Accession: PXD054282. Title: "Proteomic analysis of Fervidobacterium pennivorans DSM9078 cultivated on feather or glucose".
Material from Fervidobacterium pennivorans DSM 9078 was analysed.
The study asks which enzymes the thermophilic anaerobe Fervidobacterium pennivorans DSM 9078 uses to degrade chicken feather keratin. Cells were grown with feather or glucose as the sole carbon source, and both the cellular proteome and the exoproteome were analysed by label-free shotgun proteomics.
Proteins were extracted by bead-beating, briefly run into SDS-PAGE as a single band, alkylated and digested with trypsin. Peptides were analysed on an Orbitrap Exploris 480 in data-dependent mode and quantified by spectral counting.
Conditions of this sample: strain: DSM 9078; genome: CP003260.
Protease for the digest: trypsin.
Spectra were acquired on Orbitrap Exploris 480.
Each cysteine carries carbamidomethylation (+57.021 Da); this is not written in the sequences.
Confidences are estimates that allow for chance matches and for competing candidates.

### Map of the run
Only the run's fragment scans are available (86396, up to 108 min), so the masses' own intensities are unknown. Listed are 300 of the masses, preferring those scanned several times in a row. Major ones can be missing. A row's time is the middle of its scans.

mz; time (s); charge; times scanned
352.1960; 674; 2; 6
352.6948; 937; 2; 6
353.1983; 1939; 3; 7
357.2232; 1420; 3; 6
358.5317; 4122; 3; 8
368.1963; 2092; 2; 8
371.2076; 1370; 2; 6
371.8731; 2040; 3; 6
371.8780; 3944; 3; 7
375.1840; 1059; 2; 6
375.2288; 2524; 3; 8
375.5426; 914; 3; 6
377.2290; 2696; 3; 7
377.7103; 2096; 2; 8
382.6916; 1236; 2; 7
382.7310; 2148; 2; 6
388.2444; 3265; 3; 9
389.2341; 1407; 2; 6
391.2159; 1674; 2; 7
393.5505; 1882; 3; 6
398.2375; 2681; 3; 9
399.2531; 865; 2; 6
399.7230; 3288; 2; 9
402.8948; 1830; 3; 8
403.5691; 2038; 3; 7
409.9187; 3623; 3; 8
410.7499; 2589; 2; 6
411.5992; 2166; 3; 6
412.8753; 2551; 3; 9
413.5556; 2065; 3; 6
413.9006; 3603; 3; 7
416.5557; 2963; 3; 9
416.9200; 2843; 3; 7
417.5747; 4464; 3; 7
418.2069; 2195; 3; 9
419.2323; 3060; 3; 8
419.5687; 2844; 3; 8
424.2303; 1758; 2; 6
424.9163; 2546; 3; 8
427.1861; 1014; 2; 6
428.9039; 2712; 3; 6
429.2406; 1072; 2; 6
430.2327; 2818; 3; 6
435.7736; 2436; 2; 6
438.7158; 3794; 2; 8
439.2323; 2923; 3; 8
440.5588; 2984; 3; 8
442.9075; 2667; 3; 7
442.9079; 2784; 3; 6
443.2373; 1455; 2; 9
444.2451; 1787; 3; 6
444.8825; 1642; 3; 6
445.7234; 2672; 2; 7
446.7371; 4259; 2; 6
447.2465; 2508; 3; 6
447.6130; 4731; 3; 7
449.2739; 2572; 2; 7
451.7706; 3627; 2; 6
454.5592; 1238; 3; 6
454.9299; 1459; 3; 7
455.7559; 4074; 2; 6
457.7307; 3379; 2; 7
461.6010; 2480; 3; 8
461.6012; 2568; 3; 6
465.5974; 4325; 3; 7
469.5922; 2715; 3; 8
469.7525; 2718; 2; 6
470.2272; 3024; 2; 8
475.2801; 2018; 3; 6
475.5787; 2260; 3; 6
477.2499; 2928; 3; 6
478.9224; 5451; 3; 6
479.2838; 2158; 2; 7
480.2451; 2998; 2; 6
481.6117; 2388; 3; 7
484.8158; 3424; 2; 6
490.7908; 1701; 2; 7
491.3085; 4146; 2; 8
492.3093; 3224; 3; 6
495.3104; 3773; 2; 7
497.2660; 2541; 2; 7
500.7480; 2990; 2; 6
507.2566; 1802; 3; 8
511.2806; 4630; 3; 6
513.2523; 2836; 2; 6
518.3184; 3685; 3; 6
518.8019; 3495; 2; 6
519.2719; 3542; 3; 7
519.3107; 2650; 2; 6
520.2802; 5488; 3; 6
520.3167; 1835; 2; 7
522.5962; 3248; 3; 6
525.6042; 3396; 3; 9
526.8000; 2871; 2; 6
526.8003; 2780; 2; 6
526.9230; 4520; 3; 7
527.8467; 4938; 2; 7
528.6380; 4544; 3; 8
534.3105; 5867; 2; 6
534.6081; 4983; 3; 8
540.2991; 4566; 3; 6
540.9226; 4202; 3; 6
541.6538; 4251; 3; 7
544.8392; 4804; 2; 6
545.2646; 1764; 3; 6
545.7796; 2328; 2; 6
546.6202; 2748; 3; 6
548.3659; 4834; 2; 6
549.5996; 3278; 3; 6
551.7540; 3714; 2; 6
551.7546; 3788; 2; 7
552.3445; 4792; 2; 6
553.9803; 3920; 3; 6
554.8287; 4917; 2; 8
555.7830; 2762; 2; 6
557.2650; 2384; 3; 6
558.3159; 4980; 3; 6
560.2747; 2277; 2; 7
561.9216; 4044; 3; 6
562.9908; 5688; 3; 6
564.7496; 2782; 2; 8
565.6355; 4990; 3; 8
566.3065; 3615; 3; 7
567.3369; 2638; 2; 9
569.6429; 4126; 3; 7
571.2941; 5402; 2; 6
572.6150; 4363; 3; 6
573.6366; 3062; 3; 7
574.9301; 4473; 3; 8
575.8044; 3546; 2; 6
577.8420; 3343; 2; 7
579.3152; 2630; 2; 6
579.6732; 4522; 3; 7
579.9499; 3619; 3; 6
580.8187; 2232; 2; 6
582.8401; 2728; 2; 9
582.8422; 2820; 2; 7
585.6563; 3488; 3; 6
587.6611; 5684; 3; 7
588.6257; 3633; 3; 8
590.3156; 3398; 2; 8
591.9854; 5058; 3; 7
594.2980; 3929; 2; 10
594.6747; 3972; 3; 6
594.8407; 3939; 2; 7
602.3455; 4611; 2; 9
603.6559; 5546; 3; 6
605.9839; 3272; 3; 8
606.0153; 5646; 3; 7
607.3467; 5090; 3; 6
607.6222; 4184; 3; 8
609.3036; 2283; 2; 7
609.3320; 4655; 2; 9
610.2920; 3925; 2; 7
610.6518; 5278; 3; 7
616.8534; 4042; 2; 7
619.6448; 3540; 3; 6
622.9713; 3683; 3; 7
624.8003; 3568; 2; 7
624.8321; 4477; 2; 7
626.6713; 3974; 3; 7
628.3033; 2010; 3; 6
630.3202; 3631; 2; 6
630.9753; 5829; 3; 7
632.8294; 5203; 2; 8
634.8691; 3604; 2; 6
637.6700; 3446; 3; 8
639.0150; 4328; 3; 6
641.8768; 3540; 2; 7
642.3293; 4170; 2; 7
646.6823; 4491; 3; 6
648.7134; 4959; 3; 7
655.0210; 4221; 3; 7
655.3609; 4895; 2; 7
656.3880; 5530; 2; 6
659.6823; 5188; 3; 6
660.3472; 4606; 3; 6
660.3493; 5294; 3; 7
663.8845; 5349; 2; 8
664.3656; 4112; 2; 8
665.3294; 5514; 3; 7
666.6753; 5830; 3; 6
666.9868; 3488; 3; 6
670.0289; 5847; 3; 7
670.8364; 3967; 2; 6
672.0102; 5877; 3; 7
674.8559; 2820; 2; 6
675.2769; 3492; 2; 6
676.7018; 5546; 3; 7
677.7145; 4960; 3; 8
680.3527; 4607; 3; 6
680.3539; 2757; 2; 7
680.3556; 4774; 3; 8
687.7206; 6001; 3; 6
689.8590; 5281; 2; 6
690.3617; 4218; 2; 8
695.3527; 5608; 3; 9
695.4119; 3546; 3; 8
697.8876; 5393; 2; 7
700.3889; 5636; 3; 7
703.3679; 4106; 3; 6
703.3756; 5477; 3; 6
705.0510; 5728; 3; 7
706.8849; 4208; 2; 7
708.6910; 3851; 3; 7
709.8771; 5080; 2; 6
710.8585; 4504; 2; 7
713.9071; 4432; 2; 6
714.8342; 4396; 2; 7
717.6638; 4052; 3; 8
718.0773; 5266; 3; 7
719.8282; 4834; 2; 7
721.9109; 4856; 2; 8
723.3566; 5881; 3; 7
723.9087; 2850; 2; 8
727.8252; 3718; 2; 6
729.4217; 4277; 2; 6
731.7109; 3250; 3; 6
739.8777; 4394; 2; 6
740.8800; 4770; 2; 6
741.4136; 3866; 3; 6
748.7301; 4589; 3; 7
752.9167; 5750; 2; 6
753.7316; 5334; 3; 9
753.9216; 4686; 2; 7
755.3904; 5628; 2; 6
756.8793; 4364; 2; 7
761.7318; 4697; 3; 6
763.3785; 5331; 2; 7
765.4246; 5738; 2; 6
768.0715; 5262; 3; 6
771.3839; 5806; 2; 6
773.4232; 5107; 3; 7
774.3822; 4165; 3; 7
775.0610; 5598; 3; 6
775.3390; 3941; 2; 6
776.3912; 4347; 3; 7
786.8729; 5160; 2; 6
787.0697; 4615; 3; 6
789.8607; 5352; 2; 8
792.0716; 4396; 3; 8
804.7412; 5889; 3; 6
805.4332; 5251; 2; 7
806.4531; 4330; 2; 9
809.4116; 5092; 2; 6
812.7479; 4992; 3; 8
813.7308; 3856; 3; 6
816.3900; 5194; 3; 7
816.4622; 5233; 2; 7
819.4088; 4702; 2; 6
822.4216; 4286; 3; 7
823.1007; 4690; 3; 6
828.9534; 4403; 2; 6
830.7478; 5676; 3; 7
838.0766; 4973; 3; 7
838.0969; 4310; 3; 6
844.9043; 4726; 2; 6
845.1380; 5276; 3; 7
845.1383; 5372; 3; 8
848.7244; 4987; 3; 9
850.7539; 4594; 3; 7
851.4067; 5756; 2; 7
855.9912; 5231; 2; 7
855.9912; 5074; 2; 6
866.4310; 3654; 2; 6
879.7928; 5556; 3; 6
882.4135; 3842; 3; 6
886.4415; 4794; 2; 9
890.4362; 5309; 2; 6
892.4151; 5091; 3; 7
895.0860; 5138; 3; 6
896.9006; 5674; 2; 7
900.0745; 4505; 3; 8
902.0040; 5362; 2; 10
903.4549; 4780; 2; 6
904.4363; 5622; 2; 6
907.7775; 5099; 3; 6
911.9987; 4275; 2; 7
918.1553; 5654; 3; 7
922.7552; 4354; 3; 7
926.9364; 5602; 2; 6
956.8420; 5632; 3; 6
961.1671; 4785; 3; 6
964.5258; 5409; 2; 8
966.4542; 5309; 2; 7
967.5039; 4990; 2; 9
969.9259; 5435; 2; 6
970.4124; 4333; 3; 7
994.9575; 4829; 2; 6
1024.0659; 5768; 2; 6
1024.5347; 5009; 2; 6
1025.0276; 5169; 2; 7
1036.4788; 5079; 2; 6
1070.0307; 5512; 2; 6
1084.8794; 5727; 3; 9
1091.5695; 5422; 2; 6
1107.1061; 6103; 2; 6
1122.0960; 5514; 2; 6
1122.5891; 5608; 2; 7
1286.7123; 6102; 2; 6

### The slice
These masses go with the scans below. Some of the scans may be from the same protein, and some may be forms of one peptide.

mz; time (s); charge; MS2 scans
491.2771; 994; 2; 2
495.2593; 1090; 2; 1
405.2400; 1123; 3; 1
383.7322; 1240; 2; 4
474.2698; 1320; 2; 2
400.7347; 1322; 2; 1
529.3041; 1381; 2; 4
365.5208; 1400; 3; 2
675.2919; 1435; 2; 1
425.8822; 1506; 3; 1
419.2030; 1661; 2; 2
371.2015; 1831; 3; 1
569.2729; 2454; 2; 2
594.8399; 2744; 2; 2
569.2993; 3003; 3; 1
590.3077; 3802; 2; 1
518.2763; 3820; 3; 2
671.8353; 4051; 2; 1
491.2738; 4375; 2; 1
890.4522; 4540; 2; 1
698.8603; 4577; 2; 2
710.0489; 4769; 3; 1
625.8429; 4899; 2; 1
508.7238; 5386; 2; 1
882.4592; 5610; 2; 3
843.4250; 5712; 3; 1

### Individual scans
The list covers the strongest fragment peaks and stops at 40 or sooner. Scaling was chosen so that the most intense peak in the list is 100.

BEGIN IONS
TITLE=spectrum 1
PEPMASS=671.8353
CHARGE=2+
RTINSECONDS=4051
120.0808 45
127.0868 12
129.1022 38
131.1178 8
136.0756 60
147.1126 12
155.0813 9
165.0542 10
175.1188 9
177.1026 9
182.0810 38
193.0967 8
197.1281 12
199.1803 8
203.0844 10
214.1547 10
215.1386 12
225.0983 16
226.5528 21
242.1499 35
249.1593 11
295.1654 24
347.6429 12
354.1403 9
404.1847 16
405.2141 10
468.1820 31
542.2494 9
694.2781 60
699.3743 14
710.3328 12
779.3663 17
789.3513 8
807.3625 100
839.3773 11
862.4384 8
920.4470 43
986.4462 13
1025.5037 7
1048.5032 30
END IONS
Assignments:
m/z 136.0756: Imm-Y
m/z 182.0810: y1
m/z 214.1547: int IQ-CO
m/z 225.0983: b2
m/z 242.1499: int IQ
m/z 295.1654: y2
m/z 347.6429: b6²⁺
m/z 354.1403: b3
m/z 404.1847: b7²⁺
m/z 405.2141: y3-H2O
m/z 468.1820: b4
m/z 694.2781: b6
m/z 779.3663: a7
m/z 789.3513: b7-H2O
m/z 807.3625: b7
m/z 920.4470: b8
m/z 1048.5032: b9
Leading candidate: SHENPEIIQLY, 0.99
Protein: Hydrogenase, Fe-only (Ferpe_0291, H9UA89)

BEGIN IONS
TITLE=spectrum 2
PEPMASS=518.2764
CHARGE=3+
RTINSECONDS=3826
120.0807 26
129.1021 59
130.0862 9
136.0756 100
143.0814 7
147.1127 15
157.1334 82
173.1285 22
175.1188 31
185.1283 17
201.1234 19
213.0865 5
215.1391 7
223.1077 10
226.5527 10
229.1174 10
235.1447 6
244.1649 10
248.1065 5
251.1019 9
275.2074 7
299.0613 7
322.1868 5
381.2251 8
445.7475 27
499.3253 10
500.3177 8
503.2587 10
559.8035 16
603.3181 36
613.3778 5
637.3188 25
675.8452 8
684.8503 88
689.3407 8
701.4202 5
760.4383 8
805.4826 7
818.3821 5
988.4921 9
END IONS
Assignments:
m/z 136.0756: Imm-Y
m/z 157.1334: a2
m/z 173.1285: int SI-CO
m/z 175.1188: y1
m/z 185.1283: b2
m/z 201.1234: int SI
m/z 223.1077: int YS-CO
m/z 229.1174: int ID
m/z 251.1019: int YS
m/z 381.2251: y6²⁺
m/z 445.7475: y7²⁺
m/z 503.2587: y8²⁺
m/z 559.8035: y9²⁺
m/z 603.3181: y10²⁺
m/z 613.3778: y5-NH3
m/z 675.8452: y11-H2O²⁺
m/z 684.8503: y11²⁺
m/z 988.4921: y8-NH3
Leading candidate: AIYSIDEMSVIRR, 0.99
Protein: Hydrogenase, Fe-only (Ferpe_0291, H9UA89)

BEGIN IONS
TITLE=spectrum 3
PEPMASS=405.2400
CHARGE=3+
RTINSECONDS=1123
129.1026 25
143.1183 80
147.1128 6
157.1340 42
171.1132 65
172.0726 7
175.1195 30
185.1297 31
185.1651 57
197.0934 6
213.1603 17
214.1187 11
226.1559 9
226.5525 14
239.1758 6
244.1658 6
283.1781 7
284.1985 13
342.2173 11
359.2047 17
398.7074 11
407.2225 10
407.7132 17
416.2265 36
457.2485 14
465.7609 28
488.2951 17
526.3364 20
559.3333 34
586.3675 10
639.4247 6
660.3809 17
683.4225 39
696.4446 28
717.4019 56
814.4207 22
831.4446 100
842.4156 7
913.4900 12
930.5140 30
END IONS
Assignments:
m/z 143.1183: a2
m/z 157.1340: int AI-CO
m/z 171.1132: b2
m/z 172.0726: int NG
m/z 175.1195: y1
m/z 185.1297: int AI
m/z 185.1651: int IV-CO
m/z 213.1603: int IV
m/z 214.1187: int VN
m/z 284.1985: b3
m/z 359.2047: y7²⁺
m/z 407.2225: y8-H2O²⁺
m/z 407.7132: y8-NH3²⁺
m/z 416.2265: y8²⁺
m/z 457.2485: y9-NH3²⁺
m/z 465.7609: y9²⁺
m/z 488.2951: y4
m/z 559.3333: y5
m/z 660.3809: y6
m/z 717.4019: y7
m/z 814.4207: y8-NH3
m/z 831.4446: y8
m/z 913.4900: y9-NH3
m/z 930.5140: y9
Leading candidate: VAIVNGTANAKR, 0.99
Protein: Hydrogenase, Fe-only (Ferpe_0291, H9UA89)

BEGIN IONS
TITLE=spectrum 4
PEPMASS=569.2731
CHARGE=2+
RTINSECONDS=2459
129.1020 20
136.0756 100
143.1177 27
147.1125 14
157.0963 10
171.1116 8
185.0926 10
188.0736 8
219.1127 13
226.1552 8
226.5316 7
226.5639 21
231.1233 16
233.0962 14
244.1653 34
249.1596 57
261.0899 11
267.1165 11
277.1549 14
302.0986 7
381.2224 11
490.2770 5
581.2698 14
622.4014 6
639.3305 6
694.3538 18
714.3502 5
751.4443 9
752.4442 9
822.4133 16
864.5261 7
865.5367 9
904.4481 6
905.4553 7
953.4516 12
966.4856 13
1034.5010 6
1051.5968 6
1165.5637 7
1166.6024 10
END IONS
Assignments:
m/z 157.0963: a2
m/z 185.0926: b2
m/z 581.2698: y5
m/z 694.3538: y6
m/z 822.4133: y7
m/z 953.4516: y8
Leading candidate: SPMQIMSSTR, 0.90
Protein: Hydrogenase, Fe-only (Ferpe_0291, H9UA89)
Another precursor seems to contribute: LYMEDGEIELKHPK, 3+, precursor 567.95. Ions: y1 147.1125, y2 244.1653, b2 277.1549, y3 381.2224, y5 622.4014, y6 751.4443, y7 864.5261

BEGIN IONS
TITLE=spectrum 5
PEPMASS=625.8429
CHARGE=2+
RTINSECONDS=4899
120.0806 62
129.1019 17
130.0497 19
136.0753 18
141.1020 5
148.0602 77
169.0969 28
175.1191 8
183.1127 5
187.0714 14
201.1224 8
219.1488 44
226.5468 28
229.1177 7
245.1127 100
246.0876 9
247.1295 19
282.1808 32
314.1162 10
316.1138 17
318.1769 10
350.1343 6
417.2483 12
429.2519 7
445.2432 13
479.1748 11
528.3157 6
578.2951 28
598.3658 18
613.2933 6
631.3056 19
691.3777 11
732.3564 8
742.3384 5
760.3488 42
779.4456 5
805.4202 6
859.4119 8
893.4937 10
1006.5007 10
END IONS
Assignments:
m/z 120.0806: Imm-F
m/z 130.0497: y1-H2O
m/z 148.0602: y1
m/z 245.1127: y2
m/z 429.2519: b4-NH3
m/z 779.4456: b7
m/z 805.4202: y7
m/z 893.4937: b8
Leading candidate: FKGISFVNLPE, 0.99
Protein: Hydrogenase, Fe-only (Ferpe_0291, H9UA89)

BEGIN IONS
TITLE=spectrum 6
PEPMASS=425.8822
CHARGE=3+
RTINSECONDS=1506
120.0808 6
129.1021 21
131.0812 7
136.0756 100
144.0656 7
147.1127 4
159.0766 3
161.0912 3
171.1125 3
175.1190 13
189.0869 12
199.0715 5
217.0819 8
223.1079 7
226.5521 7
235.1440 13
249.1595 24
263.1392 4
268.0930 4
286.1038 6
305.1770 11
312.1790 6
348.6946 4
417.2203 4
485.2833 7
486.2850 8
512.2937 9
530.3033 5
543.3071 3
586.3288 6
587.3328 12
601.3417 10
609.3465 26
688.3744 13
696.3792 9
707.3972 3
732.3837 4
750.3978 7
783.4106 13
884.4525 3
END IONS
Assignments:
m/z 136.0756: Imm-Y
m/z 161.0912: int TS-CO
m/z 175.1190: y1
m/z 189.0869: int TS
m/z 199.0715: int DT-H2O
m/z 217.0819: int DT
m/z 249.1595: a2
m/z 305.1770: y5²⁺
m/z 312.1790: y2
m/z 348.6946: y6²⁺
m/z 512.2937: y4
m/z 609.3465: y5
m/z 696.3792: y6
m/z 783.4106: y7
m/z 884.4525: y8
Leading candidate: YIDTSSPSIHR, 0.99
Protein: Hydrogenase, Fe-only (Ferpe_0291, H9UA89)

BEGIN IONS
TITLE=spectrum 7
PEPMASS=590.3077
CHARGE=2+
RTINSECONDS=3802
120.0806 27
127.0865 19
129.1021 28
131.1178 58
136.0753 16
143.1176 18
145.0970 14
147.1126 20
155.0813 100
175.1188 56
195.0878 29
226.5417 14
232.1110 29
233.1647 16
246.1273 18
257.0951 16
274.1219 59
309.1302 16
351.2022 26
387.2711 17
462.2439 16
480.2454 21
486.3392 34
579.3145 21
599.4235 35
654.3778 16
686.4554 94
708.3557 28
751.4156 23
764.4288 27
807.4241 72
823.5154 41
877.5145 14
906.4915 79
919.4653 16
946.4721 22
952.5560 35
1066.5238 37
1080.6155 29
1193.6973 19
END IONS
Assignments:
m/z 120.0806: Imm-F
m/z 129.1021: y1-H2O
m/z 147.1126: y1
m/z 246.1273: a2
m/z 274.1219: b2
m/z 351.2022: y3
m/z 480.2454: y4
m/z 579.3145: y5
m/z 708.3557: y6
m/z 807.4241: y7
m/z 906.4915: y8
m/z 1066.5238: y9
Leading candidate: ICVVEVEGFK, 0.99
Protein: Hydrogenase, Fe-only (Ferpe_0291, H9UA89)

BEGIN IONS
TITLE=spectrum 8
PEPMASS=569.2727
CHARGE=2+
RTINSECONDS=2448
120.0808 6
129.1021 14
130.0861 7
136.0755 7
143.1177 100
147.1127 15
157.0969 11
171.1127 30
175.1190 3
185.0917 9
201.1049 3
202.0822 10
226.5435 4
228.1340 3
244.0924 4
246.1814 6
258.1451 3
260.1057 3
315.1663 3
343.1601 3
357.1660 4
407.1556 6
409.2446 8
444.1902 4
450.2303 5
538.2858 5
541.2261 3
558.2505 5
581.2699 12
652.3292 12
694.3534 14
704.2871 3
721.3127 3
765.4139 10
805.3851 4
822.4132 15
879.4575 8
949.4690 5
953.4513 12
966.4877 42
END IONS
Same precursor as scan 4 and at about the same time. Shared peaks include that scan's b2, y5, y6, y7 and y8.
Assignments:
m/z 157.0969: a2
m/z 175.1190: y1
m/z 185.0917: b2
m/z 407.1556: int MSST
m/z 444.1902: b4
m/z 450.2303: y4
m/z 581.2699: y5
m/z 694.3534: y6
m/z 805.3851: y7-NH3
m/z 822.4132: y7
m/z 953.4513: y8
Leading candidate: SPMQIMSSTR, 0.99
Protein: Hydrogenase, Fe-only (Ferpe_0291, H9UA89)
Another precursor seems to contribute: AVSNLNEYVK, 2+, precursor 568.80. Ions: y1 147.1127, b2 171.1127, y2 246.1814, b3 258.1451, y3 409.2446, y4 538.2858, y5 652.3292, y6 765.4139, y7 879.4575, y8 966.4877

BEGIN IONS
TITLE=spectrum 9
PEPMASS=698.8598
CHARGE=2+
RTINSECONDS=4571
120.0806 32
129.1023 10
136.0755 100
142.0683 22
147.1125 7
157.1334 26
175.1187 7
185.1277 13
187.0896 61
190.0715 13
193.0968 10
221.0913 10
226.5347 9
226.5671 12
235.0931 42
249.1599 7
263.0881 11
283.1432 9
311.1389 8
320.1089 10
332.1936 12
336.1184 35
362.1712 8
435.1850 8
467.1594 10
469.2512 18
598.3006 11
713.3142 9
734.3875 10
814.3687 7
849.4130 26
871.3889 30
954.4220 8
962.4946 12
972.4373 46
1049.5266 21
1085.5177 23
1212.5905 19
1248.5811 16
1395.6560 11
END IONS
Assignments:
m/z 136.0755: Imm-Y
m/z 157.1334: a2
m/z 175.1187: y1
m/z 185.1277: b2
m/z 734.3875: y6
m/z 849.4130: y7
m/z 962.4946: y8
m/z 1049.5266: y9
m/z 1212.5905: y10
Leading candidate: AIYSIDEMSVIR, 0.99
Protein: Hydrogenase, Fe-only (Ferpe_0291, H9UA89)
Another precursor seems to contribute: MMGYDVFYLTGTDEHGQK, 3+, precursor 697.98. Ions: y1 147.1125, b2 263.0881, b3 320.1089, y3 332.1936, y4 469.2512, y7 814.3687, y8 871.3889, y9 972.4373, y10 1085.5177, y11 1248.5811, y12 1395.6560

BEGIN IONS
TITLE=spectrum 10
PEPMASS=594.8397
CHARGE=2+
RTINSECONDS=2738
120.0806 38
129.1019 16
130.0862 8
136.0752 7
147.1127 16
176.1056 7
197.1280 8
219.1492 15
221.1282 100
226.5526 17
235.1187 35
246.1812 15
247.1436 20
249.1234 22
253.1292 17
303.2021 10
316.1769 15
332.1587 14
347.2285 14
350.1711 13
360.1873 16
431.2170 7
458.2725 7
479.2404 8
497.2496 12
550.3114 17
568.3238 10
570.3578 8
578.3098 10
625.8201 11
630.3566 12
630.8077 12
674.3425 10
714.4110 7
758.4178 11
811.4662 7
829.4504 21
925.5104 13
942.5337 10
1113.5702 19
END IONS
Assignments:
m/z 120.0806: Imm-F
m/z 219.1492: a2
m/z 247.1436: b2
m/z 458.2725: y4
m/z 630.3566: y6
m/z 758.4178: y7
m/z 829.4504: y8
m/z 925.5104: y9-NH3
m/z 942.5337: y9
Leading candidate: VFIAQTAPSVR, 0.99
Protein: Hydrogenase, Fe-only (Ferpe_0291, H9UA89)
Another precursor seems to contribute: TFSTPHGMGGPGSGPIGVK, 3+, precursor 595.30. Ions: y1 147.1127, y2 246.1812, b2 249.1234, y3 303.2021, y6 570.3578, y8 714.4110, y9 811.4662, y13 1113.5702

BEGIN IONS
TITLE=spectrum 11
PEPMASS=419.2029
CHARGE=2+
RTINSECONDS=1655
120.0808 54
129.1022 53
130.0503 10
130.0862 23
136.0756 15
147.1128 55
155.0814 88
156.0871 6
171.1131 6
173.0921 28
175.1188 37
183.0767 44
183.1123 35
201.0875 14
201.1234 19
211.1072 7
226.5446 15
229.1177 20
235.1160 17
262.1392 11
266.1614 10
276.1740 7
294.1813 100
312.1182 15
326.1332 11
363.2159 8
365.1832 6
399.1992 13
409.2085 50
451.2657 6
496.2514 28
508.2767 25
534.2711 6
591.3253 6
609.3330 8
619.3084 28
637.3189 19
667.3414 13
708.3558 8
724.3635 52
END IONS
Assignments:
m/z 120.0808: Imm-F
m/z 129.1022: y1-H2O
m/z 130.0862: y1-NH3
m/z 147.1128: y1
m/z 173.0921: a2
m/z 183.0767: b2-H2O
m/z 201.0875: b2
m/z 201.1234: int EV-CO
m/z 211.1072: int EV-H2O
m/z 229.1177: int EV
m/z 294.1813: y2
m/z 312.1182: b3-H2O
m/z 409.2085: y3
m/z 508.2767: y4
m/z 619.3084: y5-H2O
m/z 637.3189: y5
m/z 708.3558: y6
Leading candidate: EAEVDFK, 0.99
Protein: Hydrogenase, Fe-only (Ferpe_0291, H9UA89)

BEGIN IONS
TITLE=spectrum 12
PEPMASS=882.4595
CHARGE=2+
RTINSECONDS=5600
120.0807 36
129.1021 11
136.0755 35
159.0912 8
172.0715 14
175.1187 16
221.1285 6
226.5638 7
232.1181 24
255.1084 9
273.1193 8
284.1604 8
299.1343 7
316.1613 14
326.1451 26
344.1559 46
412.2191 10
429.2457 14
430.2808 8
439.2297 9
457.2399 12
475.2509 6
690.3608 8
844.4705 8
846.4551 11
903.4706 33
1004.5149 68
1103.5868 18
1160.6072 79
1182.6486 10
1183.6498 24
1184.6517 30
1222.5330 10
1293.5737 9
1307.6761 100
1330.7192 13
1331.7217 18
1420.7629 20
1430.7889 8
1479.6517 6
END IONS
Assignments:
m/z 120.0807: Imm-F
m/z 175.1187: y1
m/z 255.1084: b4-H2O
m/z 273.1193: b4
m/z 316.1613: a5
m/z 326.1451: b5-H2O
m/z 344.1559: b5
m/z 429.2457: a6
m/z 430.2808: y4
m/z 439.2297: b6-H2O
m/z 457.2399: b6
m/z 690.3608: y6
m/z 846.4551: y8
m/z 903.4706: y9
m/z 1004.5149: y10
m/z 1103.5868: y11
m/z 1160.6072: y12
m/z 1307.6761: y13
m/z 1420.7629: y14
Leading candidate: SGAGAIFGVTGGVMEAALR, 0.99
Protein: Hydrogenase, Fe-only (Ferpe_0291, H9UA89)

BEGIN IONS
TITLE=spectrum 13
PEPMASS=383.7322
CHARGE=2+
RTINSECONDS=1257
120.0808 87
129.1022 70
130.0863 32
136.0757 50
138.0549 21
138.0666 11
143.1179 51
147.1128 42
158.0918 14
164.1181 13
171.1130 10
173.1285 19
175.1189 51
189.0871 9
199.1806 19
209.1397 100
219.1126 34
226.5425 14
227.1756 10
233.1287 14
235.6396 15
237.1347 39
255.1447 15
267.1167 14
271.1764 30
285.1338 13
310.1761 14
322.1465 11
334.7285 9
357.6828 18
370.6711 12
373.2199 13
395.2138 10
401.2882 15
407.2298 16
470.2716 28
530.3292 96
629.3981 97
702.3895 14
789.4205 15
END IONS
Assignments:
m/z 129.1022: y1-H2O
m/z 130.0863: y1-NH3
m/z 147.1128: y1
m/z 209.1397: a2
m/z 237.1347: b2
m/z 530.3292: y5
m/z 629.3981: y6
Leading candidate: HVVNGIK, 0.85
Protein: Hydrogenase, Fe-only (Ferpe_0291, H9UA89)

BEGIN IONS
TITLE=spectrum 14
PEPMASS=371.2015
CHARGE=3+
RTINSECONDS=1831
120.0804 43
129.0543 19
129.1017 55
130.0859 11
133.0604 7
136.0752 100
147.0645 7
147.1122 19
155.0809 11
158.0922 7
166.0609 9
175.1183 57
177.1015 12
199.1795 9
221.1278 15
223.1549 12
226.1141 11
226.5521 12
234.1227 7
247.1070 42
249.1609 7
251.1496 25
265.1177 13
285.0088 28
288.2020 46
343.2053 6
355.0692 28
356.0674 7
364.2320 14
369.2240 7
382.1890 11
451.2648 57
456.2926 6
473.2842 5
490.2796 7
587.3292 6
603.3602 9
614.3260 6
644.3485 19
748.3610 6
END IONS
Assignments: none
Leading candidate: unknown

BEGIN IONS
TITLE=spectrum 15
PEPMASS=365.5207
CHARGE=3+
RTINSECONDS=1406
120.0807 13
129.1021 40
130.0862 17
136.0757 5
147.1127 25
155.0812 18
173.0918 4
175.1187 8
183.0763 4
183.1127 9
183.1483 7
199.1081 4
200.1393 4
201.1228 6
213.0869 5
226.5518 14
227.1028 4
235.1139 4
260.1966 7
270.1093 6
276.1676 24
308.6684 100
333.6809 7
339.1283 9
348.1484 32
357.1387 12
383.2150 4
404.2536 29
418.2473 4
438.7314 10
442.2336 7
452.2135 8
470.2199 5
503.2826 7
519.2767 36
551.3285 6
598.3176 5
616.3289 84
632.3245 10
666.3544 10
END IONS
Assignments:
m/z 120.0807: Imm-F
m/z 173.0918: a2
m/z 175.1187: y1
m/z 183.0763: b2-H2O
m/z 276.1676: y2
m/z 333.6809: y5²⁺
m/z 383.2150: y6²⁺
m/z 438.7314: y7-H2O²⁺
m/z 551.3285: y4
m/z 666.3544: y5
Leading candidate: EAEVDFKTR, 0.99
Protein: Hydrogenase, Fe-only (Ferpe_0291, H9UA89)

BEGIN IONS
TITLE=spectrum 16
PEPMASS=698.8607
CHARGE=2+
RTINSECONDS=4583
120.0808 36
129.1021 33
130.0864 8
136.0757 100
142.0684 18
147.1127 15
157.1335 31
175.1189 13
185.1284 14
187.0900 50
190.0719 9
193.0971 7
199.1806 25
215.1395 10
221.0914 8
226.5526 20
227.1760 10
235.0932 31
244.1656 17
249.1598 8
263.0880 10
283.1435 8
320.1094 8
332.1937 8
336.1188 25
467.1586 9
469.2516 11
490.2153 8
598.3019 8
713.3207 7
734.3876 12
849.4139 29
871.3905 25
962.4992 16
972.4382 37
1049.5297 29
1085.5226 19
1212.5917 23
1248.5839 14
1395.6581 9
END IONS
Same precursor as scan 9 and at about the same time. Recurring here: scan 9's b2, y1, y6, y7, y8, y9 and y10.
Assignments:
m/z 136.0757: Imm-Y
m/z 157.1335: a2
m/z 175.1189: y1
m/z 185.1284: b2
m/z 734.3876: y6
m/z 849.4139: y7
m/z 962.4992: y8
m/z 1049.5297: y9
m/z 1212.5917: y10
Leading candidate: AIYSIDEMSVIR, 0.99
Protein: Hydrogenase, Fe-only (Ferpe_0291, H9UA89)
Another precursor seems to contribute: MMGYDVFYLTGTDEHGQK, 3+, precursor 697.98. Ions: y1 147.1127, b2 263.0880, b3 320.1094, y3 332.1937, y4 469.2516, y6 713.3207, y8 871.3905, y9 972.4382, y10 1085.5226, y11 1248.5839, y12 1395.6581

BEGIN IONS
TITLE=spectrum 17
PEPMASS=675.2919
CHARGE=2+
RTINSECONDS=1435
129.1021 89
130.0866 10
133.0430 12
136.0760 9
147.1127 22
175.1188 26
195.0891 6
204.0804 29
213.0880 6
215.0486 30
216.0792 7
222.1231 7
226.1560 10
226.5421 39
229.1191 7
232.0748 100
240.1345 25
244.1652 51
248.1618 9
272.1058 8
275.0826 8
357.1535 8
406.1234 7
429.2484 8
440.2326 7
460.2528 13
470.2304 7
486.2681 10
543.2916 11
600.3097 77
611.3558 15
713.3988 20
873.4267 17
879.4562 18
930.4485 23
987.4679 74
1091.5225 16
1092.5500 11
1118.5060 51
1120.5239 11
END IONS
Assignments:
m/z 129.1021: y1-H2O
m/z 130.0866: y1-NH3
m/z 133.0430: Imm-C(cam)
m/z 147.1127: y1
m/z 204.0804: a2
m/z 226.1560: y2-H2O
m/z 232.0748: b2
m/z 244.1652: y2
m/z 275.0826: int GGC
m/z 406.1234: int CMGG
m/z 429.2484: y4
m/z 486.2681: y5
m/z 543.2916: y6
m/z 600.3097: y7
m/z 713.3988: y8
m/z 873.4267: y9
m/z 930.4485: y10
m/z 987.4679: y11
m/z 1118.5060: y12
Leading candidate: ACMGGCIGGGGQPK, 0.99
Protein: Hydrogenase, Fe-only (Ferpe_0291, H9UA89)

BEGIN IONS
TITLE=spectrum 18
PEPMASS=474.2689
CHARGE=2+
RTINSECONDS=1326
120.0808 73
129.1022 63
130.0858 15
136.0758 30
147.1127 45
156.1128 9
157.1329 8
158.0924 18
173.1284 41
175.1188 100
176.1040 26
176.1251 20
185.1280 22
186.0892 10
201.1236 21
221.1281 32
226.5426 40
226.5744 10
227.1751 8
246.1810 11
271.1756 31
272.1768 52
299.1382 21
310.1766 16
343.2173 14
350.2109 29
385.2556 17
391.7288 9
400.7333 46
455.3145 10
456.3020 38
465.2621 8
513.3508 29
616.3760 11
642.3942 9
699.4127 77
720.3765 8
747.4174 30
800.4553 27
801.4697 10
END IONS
Assignments:
m/z 120.0808: Imm-F
m/z 158.0924: y1-NH3
m/z 175.1188: y1
m/z 221.1281: a2
m/z 350.2109: y6²⁺
m/z 385.2556: y3
m/z 391.7288: y7-H2O²⁺
m/z 400.7333: y7²⁺
m/z 465.2621: parent-H2O²⁺
m/z 513.3508: y4
m/z 642.3942: y5
m/z 699.4127: y6
m/z 800.4553: y7
Leading candidate: FTGEKLPR, 0.99
Protein: Hydrogenase, Fe-only (Ferpe_0291, H9UA89)

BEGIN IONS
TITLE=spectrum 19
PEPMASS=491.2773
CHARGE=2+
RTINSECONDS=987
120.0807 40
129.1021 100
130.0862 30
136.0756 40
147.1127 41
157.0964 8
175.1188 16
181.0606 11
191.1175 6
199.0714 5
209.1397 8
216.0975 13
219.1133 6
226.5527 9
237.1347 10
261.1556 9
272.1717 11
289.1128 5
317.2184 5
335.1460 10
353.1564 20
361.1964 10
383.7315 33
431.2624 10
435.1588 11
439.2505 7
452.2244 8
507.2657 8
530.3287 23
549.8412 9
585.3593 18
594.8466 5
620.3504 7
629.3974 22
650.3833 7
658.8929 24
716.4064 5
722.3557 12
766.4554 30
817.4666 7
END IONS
Relative to scan 13, this peptide measures about 215.09 Da heavier. Recurring here: scan 13's y1, y5 and y6. Moved by the same mass: that scan's b2 to 452.2244 (b4 here).
Assignments:
m/z 129.1021: y1-H2O
m/z 130.0862: y1-NH3
m/z 147.1127: y1
m/z 199.0714: b2-NH3
m/z 209.1397: int HV-CO
m/z 216.0975: b2
m/z 237.1347: int HV
m/z 317.2184: y3
m/z 335.1460: b3-H2O
m/z 353.1564: b3
m/z 383.7315: y7²⁺
m/z 431.2624: y4
m/z 439.2505: y8-NH3²⁺
m/z 452.2244: b4
m/z 530.3287: y5
m/z 629.3974: y6
m/z 722.3557: b7
m/z 766.4554: y7
Leading candidate: SQHVVNGIK, 0.99
Protein: Hydrogenase, Fe-only (Ferpe_0291, H9UA89)

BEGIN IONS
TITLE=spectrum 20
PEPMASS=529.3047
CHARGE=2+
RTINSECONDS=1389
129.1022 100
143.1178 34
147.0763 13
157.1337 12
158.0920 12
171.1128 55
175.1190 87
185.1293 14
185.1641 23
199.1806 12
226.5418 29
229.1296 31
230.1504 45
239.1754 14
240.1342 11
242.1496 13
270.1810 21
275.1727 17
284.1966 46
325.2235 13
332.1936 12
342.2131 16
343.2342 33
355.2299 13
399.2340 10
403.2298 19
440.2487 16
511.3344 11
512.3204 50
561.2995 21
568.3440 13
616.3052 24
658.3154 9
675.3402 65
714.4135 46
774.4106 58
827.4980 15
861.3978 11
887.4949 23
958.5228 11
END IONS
Relative to scan 3, the neutral mass is about 156.10 Da lighter. The peaks in common include that scan's b2 and b3. Shifted by that mass: that scan's y4 to 332.1936 (y3 here), y5 to 403.2298 (y4 here), y7 to 561.2995 (y6 here), y8 to 675.3402 (y7 here), y9 to 774.4106 (y8 here).
Assignments:
m/z 129.1022: y1-H2O
m/z 143.1178: a2
m/z 171.1128: b2
m/z 284.1966: b3
m/z 332.1936: y3
m/z 403.2298: y4
m/z 561.2995: y6
m/z 658.3154: y7-NH3
m/z 675.3402: y7
m/z 774.4106: y8
m/z 887.4949: y9
m/z 958.5228: y10
Leading candidate: VAIVNGTANAK, 0.99
Protein: Hydrogenase, Fe-only (Ferpe_0291, H9UA89)

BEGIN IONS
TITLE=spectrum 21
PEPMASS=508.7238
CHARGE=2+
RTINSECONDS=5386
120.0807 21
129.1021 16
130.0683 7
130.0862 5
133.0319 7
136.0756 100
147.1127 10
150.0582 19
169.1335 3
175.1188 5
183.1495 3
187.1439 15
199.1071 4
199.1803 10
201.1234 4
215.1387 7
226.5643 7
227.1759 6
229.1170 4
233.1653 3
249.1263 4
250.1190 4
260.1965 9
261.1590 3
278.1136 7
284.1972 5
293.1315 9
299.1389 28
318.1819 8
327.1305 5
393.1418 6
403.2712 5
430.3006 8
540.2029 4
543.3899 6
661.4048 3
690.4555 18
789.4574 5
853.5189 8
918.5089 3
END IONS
Assignments:
m/z 120.0807: Imm-F
m/z 136.0756: Imm-Y
m/z 150.0582: y1
m/z 201.1234: int VE-CO
m/z 229.1170: int VE
m/z 249.1263: y2
m/z 250.1190: a2
m/z 278.1136: b2
m/z 393.1418: b3
m/z 540.2029: b4
Leading candidate: NYDFVEVM, 0.75
Protein: Hydrogenase, Fe-only (Ferpe_0291, H9UA89), if the peptide is right

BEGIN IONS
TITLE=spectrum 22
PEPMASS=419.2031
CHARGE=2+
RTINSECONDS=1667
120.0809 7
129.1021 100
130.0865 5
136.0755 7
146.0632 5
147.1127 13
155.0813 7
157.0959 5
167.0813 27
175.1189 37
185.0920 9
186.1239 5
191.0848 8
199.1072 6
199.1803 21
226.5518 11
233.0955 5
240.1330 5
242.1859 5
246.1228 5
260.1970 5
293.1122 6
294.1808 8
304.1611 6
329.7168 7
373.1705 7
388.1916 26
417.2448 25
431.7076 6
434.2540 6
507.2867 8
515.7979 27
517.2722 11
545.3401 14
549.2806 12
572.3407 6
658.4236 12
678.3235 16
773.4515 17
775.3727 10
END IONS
Assignments:
m/z 120.0809: Imm-F
m/z 129.1021: y1-H2O
m/z 130.0865: y1-NH3
m/z 147.1127: y1
m/z 294.1808: y2
Leading candidate: EAEVDFK, 0.90
Protein: Hydrogenase, Fe-only (Ferpe_0291, H9UA89)
Another precursor seems to contribute: IIKEDLKIER, 3+, precursor 419.59. Ions: y1 175.1189, y2 304.1611, y3 417.2448, y4 545.3401, y5 658.4236, y6 773.4515

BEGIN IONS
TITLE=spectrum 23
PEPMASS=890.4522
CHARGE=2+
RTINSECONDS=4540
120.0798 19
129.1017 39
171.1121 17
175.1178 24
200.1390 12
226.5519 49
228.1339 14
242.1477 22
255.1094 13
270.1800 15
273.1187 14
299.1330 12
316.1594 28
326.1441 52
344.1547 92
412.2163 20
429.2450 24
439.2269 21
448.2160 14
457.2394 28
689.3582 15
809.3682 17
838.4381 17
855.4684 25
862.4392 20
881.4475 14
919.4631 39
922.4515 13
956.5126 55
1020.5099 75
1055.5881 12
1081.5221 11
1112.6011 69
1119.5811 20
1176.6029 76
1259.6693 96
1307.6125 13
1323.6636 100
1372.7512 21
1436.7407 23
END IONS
Compared with scan 12, this peptide measures about 15.99 Da heavier. Shared peaks include that scan's b4, b5, b6 and y1. Shifted by that mass: that scan's y8 to 862.4392, y9 to 919.4631, y10 to 1020.5099, y11 to 1119.5811, y12 to 1176.6029.
Assignments:
m/z 120.0798: Imm-F
m/z 175.1178: y1
m/z 242.1477: int GAI
m/z 255.1094: b4-H2O
m/z 273.1187: b4
m/z 316.1594: a5
m/z 326.1441: b5-H2O
m/z 344.1547: b5
m/z 429.2450: a6
m/z 439.2269: b6-H2O
m/z 457.2394: b6
m/z 855.4684: y9-CH4SO
m/z 862.4392: y8
m/z 881.4475: parent-H2O²⁺
m/z 919.4631: y9
m/z 956.5126: y10-CH4SO
m/z 1020.5099: y10
m/z 1112.6011: y12-CH4SO
m/z 1119.5811: y11
m/z 1176.6029: y12
m/z 1259.6693: y13-CH4SO
m/z 1323.6636: y13
m/z 1372.7512: y14-CH4SO
m/z 1436.7407: y14
Leading candidate: SGAGAIFGVTGGVM(ox)EAALR, 0.99
Protein: Hydrogenase, Fe-only (Ferpe_0291, H9UA89)

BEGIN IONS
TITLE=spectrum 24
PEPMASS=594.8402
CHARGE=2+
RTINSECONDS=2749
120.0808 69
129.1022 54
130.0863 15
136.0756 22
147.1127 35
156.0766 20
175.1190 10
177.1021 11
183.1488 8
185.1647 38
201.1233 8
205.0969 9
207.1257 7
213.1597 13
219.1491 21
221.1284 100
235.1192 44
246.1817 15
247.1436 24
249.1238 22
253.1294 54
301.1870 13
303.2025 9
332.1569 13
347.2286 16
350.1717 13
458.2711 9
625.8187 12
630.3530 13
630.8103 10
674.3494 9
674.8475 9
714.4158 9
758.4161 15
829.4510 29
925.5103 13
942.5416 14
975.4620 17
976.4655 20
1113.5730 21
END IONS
Same precursor as scan 10 and at about the same time. The peaks in common include scan 10's b2, y4, y6, y7, y8 and y9.
Assignments:
m/z 120.0808: Imm-F
m/z 175.1190: y1
m/z 219.1491: a2
m/z 247.1436: b2
m/z 458.2711: y4
m/z 630.3530: y6
m/z 758.4161: y7
m/z 829.4510: y8
m/z 925.5103: y9-NH3
m/z 942.5416: y9
Leading candidate: VFIAQTAPSVR, 0.99
Protein: Hydrogenase, Fe-only (Ferpe_0291, H9UA89)

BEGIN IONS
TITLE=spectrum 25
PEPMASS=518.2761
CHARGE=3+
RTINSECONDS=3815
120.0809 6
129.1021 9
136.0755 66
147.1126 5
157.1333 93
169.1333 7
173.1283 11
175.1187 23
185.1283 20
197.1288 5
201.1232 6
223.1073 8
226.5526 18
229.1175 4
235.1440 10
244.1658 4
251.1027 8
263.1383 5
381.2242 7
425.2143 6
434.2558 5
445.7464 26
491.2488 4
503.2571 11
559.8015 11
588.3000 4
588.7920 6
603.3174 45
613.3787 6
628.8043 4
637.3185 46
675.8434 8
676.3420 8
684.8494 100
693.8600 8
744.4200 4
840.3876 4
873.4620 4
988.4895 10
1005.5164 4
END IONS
The same precursor as scan 2 and at about the same time. Recurring here: scan 2's b2, y1, y6²⁺, y7²⁺, y8²⁺, y9²⁺, y10²⁺ and y11²⁺.
Assignments:
m/z 136.0755: Imm-Y
m/z 157.1333: a2
m/z 173.1283: int SI-CO
m/z 175.1187: y1
m/z 185.1283: b2
m/z 201.1232: int SI
m/z 223.1073: int YS-CO
m/z 229.1175: int ID
m/z 251.1027: int YS
m/z 381.2242: y6²⁺
m/z 445.7464: y7²⁺
m/z 503.2571: y8²⁺
m/z 559.8015: y9²⁺
m/z 603.3174: y10²⁺
m/z 613.3787: y5-NH3
m/z 675.8434: y11-H2O²⁺
m/z 676.3420: y11-NH3²⁺
m/z 684.8494: y11²⁺
m/z 744.4200: y6-NH3
m/z 873.4620: y7-NH3
m/z 988.4895: y8-NH3
m/z 1005.5164: y8
Leading candidate: AIYSIDEMSVIRR, 0.99
Protein: Hydrogenase, Fe-only (Ferpe_0291, H9UA89)

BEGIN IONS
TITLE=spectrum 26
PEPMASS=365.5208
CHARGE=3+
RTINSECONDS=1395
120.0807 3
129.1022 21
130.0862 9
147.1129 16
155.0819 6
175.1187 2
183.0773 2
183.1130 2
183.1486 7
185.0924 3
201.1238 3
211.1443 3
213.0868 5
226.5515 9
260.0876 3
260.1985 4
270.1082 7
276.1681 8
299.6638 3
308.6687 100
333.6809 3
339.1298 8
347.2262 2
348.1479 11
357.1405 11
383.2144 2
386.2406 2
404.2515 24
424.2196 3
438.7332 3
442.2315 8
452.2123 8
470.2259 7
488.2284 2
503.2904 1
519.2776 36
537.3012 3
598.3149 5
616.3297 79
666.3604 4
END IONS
Same precursor as scan 15 and at about the same time. The peaks in common include scan 15's y1, y2, y5, y5²⁺ and y6²⁺.
Assignments:
m/z 120.0807: Imm-F
m/z 175.1187: y1
m/z 183.0773: b2-H2O
m/z 276.1681: y2
m/z 333.6809: y5²⁺
m/z 383.2144: y6²⁺
m/z 438.7332: y7-H2O²⁺
m/z 452.2123: b8-NH3²⁺
m/z 666.3604: y5
Leading candidate: EAEVDFKTR, 0.90
Protein: Hydrogenase, Fe-only (Ferpe_0291, H9UA89)

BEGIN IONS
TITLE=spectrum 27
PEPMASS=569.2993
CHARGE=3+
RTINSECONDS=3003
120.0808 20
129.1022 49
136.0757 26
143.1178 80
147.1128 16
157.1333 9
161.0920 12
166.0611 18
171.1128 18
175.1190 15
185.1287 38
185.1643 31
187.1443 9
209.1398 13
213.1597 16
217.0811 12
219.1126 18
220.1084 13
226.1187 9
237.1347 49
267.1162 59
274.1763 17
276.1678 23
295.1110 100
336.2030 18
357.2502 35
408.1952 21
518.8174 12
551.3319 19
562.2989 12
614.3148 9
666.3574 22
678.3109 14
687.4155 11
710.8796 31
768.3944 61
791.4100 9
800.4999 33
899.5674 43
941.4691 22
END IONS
Against scan 26, this peptide measures about 611.34 Da heavier. Recurring here: that scan's y1, y2 and y5.
Assignments:
m/z 120.0808: Imm-F
m/z 143.1178: a2
m/z 171.1128: b2
m/z 175.1190: y1
m/z 276.1678: y2
m/z 551.3319: y4
m/z 666.3574: y5
m/z 710.8796: y12²⁺
m/z 768.3944: y13²⁺
m/z 941.4691: b9
Leading candidate: GLDGIREAEVDFKTR, 0.99
Protein: Hydrogenase, Fe-only (Ferpe_0291, H9UA89)
Another precursor seems to contribute: VHVLNVVLSR, 2+, precursor 568.35. Ions: b2 237.1347, b3 336.2030, y6 687.4155, y7 800.4999, y8 899.5674

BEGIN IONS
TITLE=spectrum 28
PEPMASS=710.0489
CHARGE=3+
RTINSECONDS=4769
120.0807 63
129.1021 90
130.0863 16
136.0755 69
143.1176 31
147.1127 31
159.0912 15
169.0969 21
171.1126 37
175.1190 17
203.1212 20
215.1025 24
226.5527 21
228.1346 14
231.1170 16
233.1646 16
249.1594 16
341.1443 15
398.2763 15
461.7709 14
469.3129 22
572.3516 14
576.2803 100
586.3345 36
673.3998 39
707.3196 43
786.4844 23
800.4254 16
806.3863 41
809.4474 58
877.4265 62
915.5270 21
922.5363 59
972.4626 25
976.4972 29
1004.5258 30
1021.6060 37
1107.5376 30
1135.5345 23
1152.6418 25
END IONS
Assignments:
m/z 129.1021: y1-H2O
m/z 130.0863: y1-NH3
m/z 143.1176: int LG-CO
m/z 147.1127: y1
m/z 169.0969: int AP
m/z 171.1126: int LG
m/z 203.1212: int VM-CO
m/z 228.1346: int NI
m/z 231.1170: int VM
m/z 341.1443: int PEN
m/z 398.2763: b4
m/z 461.7709: b9²⁺
m/z 469.3129: b5
m/z 576.2803: y5
m/z 707.3196: y6
m/z 806.3863: y7
m/z 809.4474: b8
m/z 877.4265: y8
m/z 922.5363: b9
m/z 976.4972: y9
m/z 1021.6060: b10
m/z 1107.5376: y10
m/z 1152.6418: b11
Leading candidate: KLGVAPENIVMVAVMPCTAK, 0.99
Protein: Hydrogenase, Fe-only (Ferpe_0291, H9UA89)

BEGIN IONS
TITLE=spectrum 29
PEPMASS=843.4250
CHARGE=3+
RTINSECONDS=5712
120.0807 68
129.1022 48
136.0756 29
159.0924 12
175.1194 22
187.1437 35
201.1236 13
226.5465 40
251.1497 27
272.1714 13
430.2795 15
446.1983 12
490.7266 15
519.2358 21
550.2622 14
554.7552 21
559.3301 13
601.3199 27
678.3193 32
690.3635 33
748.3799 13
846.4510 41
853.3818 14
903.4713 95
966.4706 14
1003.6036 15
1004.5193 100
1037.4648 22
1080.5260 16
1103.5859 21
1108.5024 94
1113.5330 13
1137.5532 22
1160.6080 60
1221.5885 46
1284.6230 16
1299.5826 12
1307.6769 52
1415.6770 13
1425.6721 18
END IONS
Against scan 12, this peptide measures about 764.35 Da heavier. Recurring here: scan 12's y4, y6, y8, y9, y10, y11, y12 and y13. Moved by the same mass: that scan's b4 to 1037.4648 (b12 here), b5 to 1108.5024 (b13 here), b6 to 1221.5885 (b14 here).
Assignments:
m/z 120.0807: Imm-F
m/z 175.1194: y1
m/z 201.1236: int VT
m/z 430.2795: y4
m/z 446.1983: b10-H2O²⁺
m/z 490.7266: b11²⁺
m/z 519.2358: b12²⁺
m/z 550.2622: b5
m/z 554.7552: b13²⁺
m/z 678.3193: b7
m/z 690.3635: y6
m/z 846.4510: y8
m/z 903.4713: y9
m/z 1004.5193: y10
m/z 1037.4648: b12
m/z 1103.5859: y11
m/z 1108.5024: b13
m/z 1160.6080: y12
m/z 1221.5885: b14
m/z 1307.6769: y13
m/z 1425.6721: b16
Leading candidate: HDSPLGASSGAGAIFGVTGGVMEAALR, 0.99
Protein: Hydrogenase, Fe-only (Ferpe_0291, H9UA89)

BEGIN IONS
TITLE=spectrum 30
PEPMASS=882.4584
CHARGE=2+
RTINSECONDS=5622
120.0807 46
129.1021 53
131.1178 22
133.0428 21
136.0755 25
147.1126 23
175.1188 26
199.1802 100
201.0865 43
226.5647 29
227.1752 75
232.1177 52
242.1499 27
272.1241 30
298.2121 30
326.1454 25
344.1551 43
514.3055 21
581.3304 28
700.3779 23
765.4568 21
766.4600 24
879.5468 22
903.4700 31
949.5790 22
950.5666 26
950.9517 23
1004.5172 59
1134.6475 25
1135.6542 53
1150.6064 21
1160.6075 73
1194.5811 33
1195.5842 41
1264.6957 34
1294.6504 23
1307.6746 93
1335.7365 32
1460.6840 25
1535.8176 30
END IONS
Same precursor as scan 12 and at about the same time. Shared peaks include scan 12's b5, y1, y9, y10, y12 and y13.
Assignments:
m/z 120.0807: Imm-F
m/z 175.1188: y1
m/z 242.1499: int GAI
m/z 272.1241: int EAA
m/z 326.1454: b5-H2O
m/z 344.1551: b5
m/z 903.4700: y9
m/z 1004.5172: y10
m/z 1160.6075: y12
m/z 1307.6746: y13
Leading candidate: SGAGAIFGVTGGVMEAALR, 0.90
Protein: Hydrogenase, Fe-only (Ferpe_0291, H9UA89)

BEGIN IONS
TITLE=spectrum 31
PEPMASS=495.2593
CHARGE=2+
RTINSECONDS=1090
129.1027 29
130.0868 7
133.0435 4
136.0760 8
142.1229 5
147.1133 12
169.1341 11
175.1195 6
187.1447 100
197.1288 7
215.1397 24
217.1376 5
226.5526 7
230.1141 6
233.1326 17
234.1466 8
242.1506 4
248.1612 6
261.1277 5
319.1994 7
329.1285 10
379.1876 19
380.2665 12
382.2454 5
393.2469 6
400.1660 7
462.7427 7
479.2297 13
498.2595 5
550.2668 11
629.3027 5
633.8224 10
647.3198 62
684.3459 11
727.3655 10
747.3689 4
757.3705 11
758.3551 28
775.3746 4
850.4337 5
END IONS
Assignments:
m/z 129.1027: y1-H2O
m/z 130.0868: y1-NH3
m/z 133.0435: Imm-C(cam)
m/z 147.1133: y1
m/z 187.1447: a2
m/z 197.1288: b2-H2O
m/z 215.1397: b2
m/z 242.1506: int LQ
m/z 248.1612: y2
m/z 319.1994: y3
m/z 329.1285: int PAC
m/z 379.1876: y7-H2O²⁺
m/z 400.1660: int PACA
m/z 479.2297: y4
m/z 550.2668: y5
m/z 647.3198: y6
m/z 757.3705: y7-H2O
m/z 758.3551: y7-NH3
m/z 775.3746: y7
Leading candidate: TLQPACATK, 0.99
Protein: Hydrogenase, Fe-only (Ferpe_0291, H9UA89)

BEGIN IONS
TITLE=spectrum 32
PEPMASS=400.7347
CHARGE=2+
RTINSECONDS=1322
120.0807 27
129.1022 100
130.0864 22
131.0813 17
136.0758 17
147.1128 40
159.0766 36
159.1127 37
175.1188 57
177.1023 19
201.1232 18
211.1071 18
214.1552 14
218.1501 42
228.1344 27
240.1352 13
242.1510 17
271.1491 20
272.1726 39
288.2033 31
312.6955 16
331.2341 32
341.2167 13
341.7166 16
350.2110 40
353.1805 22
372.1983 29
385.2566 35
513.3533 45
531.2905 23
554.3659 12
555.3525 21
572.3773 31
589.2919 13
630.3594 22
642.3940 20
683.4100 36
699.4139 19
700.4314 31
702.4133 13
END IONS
Relative to scan 18, this peptide measures about 147.07 Da lighter. The peaks in common include scan 18's y1, y3, y4, y5, y6 and y6²⁺.
Assignments:
m/z 131.0813: a2
m/z 159.0766: b2
m/z 175.1188: y1
m/z 272.1726: y2
m/z 312.6955: y5-H2O²⁺
m/z 350.2110: y6²⁺
m/z 385.2566: y3
m/z 513.3533: y4
m/z 642.3940: y5
m/z 699.4139: y6
Leading candidate: TGEKLPR, 0.99
Protein: Hydrogenase, Fe-only (Ferpe_0291, H9UA89)

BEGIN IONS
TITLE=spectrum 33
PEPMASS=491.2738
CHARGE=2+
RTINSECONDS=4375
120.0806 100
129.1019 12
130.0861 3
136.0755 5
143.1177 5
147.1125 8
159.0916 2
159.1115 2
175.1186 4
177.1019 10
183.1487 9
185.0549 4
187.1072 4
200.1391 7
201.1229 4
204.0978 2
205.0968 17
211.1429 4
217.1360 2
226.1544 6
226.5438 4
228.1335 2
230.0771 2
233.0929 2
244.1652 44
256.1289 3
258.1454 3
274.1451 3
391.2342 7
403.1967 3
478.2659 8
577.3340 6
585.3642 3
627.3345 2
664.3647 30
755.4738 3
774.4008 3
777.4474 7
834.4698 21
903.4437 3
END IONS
Assignments:
m/z 120.0806: Imm-F
m/z 129.1019: y1-H2O
m/z 130.0861: y1-NH3
m/z 147.1125: y1
m/z 159.1115: int SV-CO
m/z 177.1019: a2
m/z 187.1072: int SV
m/z 201.1229: int IS
m/z 205.0968: b2
m/z 226.1544: y2-H2O
m/z 244.1652: y2
m/z 258.1454: int GIS
m/z 391.2342: y3
m/z 478.2659: y4
m/z 577.3340: y5
m/z 664.3647: y6
m/z 777.4474: y7
m/z 834.4698: y8
Leading candidate: FGISVSFPK, 0.99
Protein: Hydrogenase, Fe-only (Ferpe_0291, H9UA89)

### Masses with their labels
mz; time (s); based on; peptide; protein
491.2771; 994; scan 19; SQHVVNGIK; Hydrogenase, Fe-only (H9UA89)
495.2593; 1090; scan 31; TLQPACATK; Hydrogenase, Fe-only (H9UA89)
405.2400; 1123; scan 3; VAIVNGTANAKR; Hydrogenase, Fe-only (H9UA89)
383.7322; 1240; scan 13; HVVNGIK; Hydrogenase, Fe-only (H9UA89)
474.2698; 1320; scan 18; FTGEKLPR; Hydrogenase, Fe-only (H9UA89)
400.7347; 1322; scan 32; TGEKLPR; Hydrogenase, Fe-only (H9UA89)
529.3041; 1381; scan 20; VAIVNGTANAK; Hydrogenase, Fe-only (H9UA89)
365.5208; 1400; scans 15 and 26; EAEVDFKTR; Hydrogenase, Fe-only (H9UA89)
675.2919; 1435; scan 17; ACMGGCIGGGGQPK; Hydrogenase, Fe-only (H9UA89)
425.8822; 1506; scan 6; YIDTSSPSIHR; Hydrogenase, Fe-only (H9UA89)
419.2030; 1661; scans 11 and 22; EAEVDFK; Hydrogenase, Fe-only (H9UA89)
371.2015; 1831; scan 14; no label; -
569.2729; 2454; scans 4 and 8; SPMQIMSSTR; Hydrogenase, Fe-only (H9UA89)
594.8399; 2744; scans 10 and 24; VFIAQTAPSVR; Hydrogenase, Fe-only (H9UA89)
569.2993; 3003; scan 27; GLDGIREAEVDFKTR; Hydrogenase, Fe-only (H9UA89)
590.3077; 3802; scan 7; ICVVEVEGFK; Hydrogenase, Fe-only (H9UA89)
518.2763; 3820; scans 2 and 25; AIYSIDEMSVIRR; Hydrogenase, Fe-only (H9UA89)
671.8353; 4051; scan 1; SHENPEIIQLY; Hydrogenase, Fe-only (H9UA89)
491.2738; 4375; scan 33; FGISVSFPK; Hydrogenase, Fe-only (H9UA89)
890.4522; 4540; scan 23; SGAGAIFGVTGGVM(ox)EAALR; Hydrogenase, Fe-only (H9UA89)
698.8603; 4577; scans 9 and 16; AIYSIDEMSVIR; Hydrogenase, Fe-only (H9UA89)
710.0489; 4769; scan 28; KLGVAPENIVMVAVMPCTAK; Hydrogenase, Fe-only (H9UA89)
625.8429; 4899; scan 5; FKGISFVNLPE; Hydrogenase, Fe-only (H9UA89)
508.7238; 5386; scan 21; NYDFVEVM (uncertain); Hydrogenase, Fe-only (H9UA89), if the peptide is right
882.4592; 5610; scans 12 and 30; SGAGAIFGVTGGVMEAALR; Hydrogenase, Fe-only (H9UA89)
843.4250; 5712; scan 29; HDSPLGASSGAGAIFGVTGGVMEAALR; Hydrogenase, Fe-only (H9UA89)

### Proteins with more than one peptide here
- Scans 1, 2, 3, 4, 5, 6, 7, 8, 9, 10, 11, 12, 13, 15, 16, 17, 18, 19, 20, 22, 23, 24, 25, 26, 27, 28, 29, 30, 31, 32 and 33: 23 peptides of Hydrogenase, Fe-only (Ferpe_0291, H9UA89). These scans cover residues 47-65, 122-141, 224-234, 323-332, 338-357, 364-372, 389-399, 402-428, 434-441, 449-463, 467-478, 497-510 and 523-546 of its 583 residues. Scan 21 may belong here too.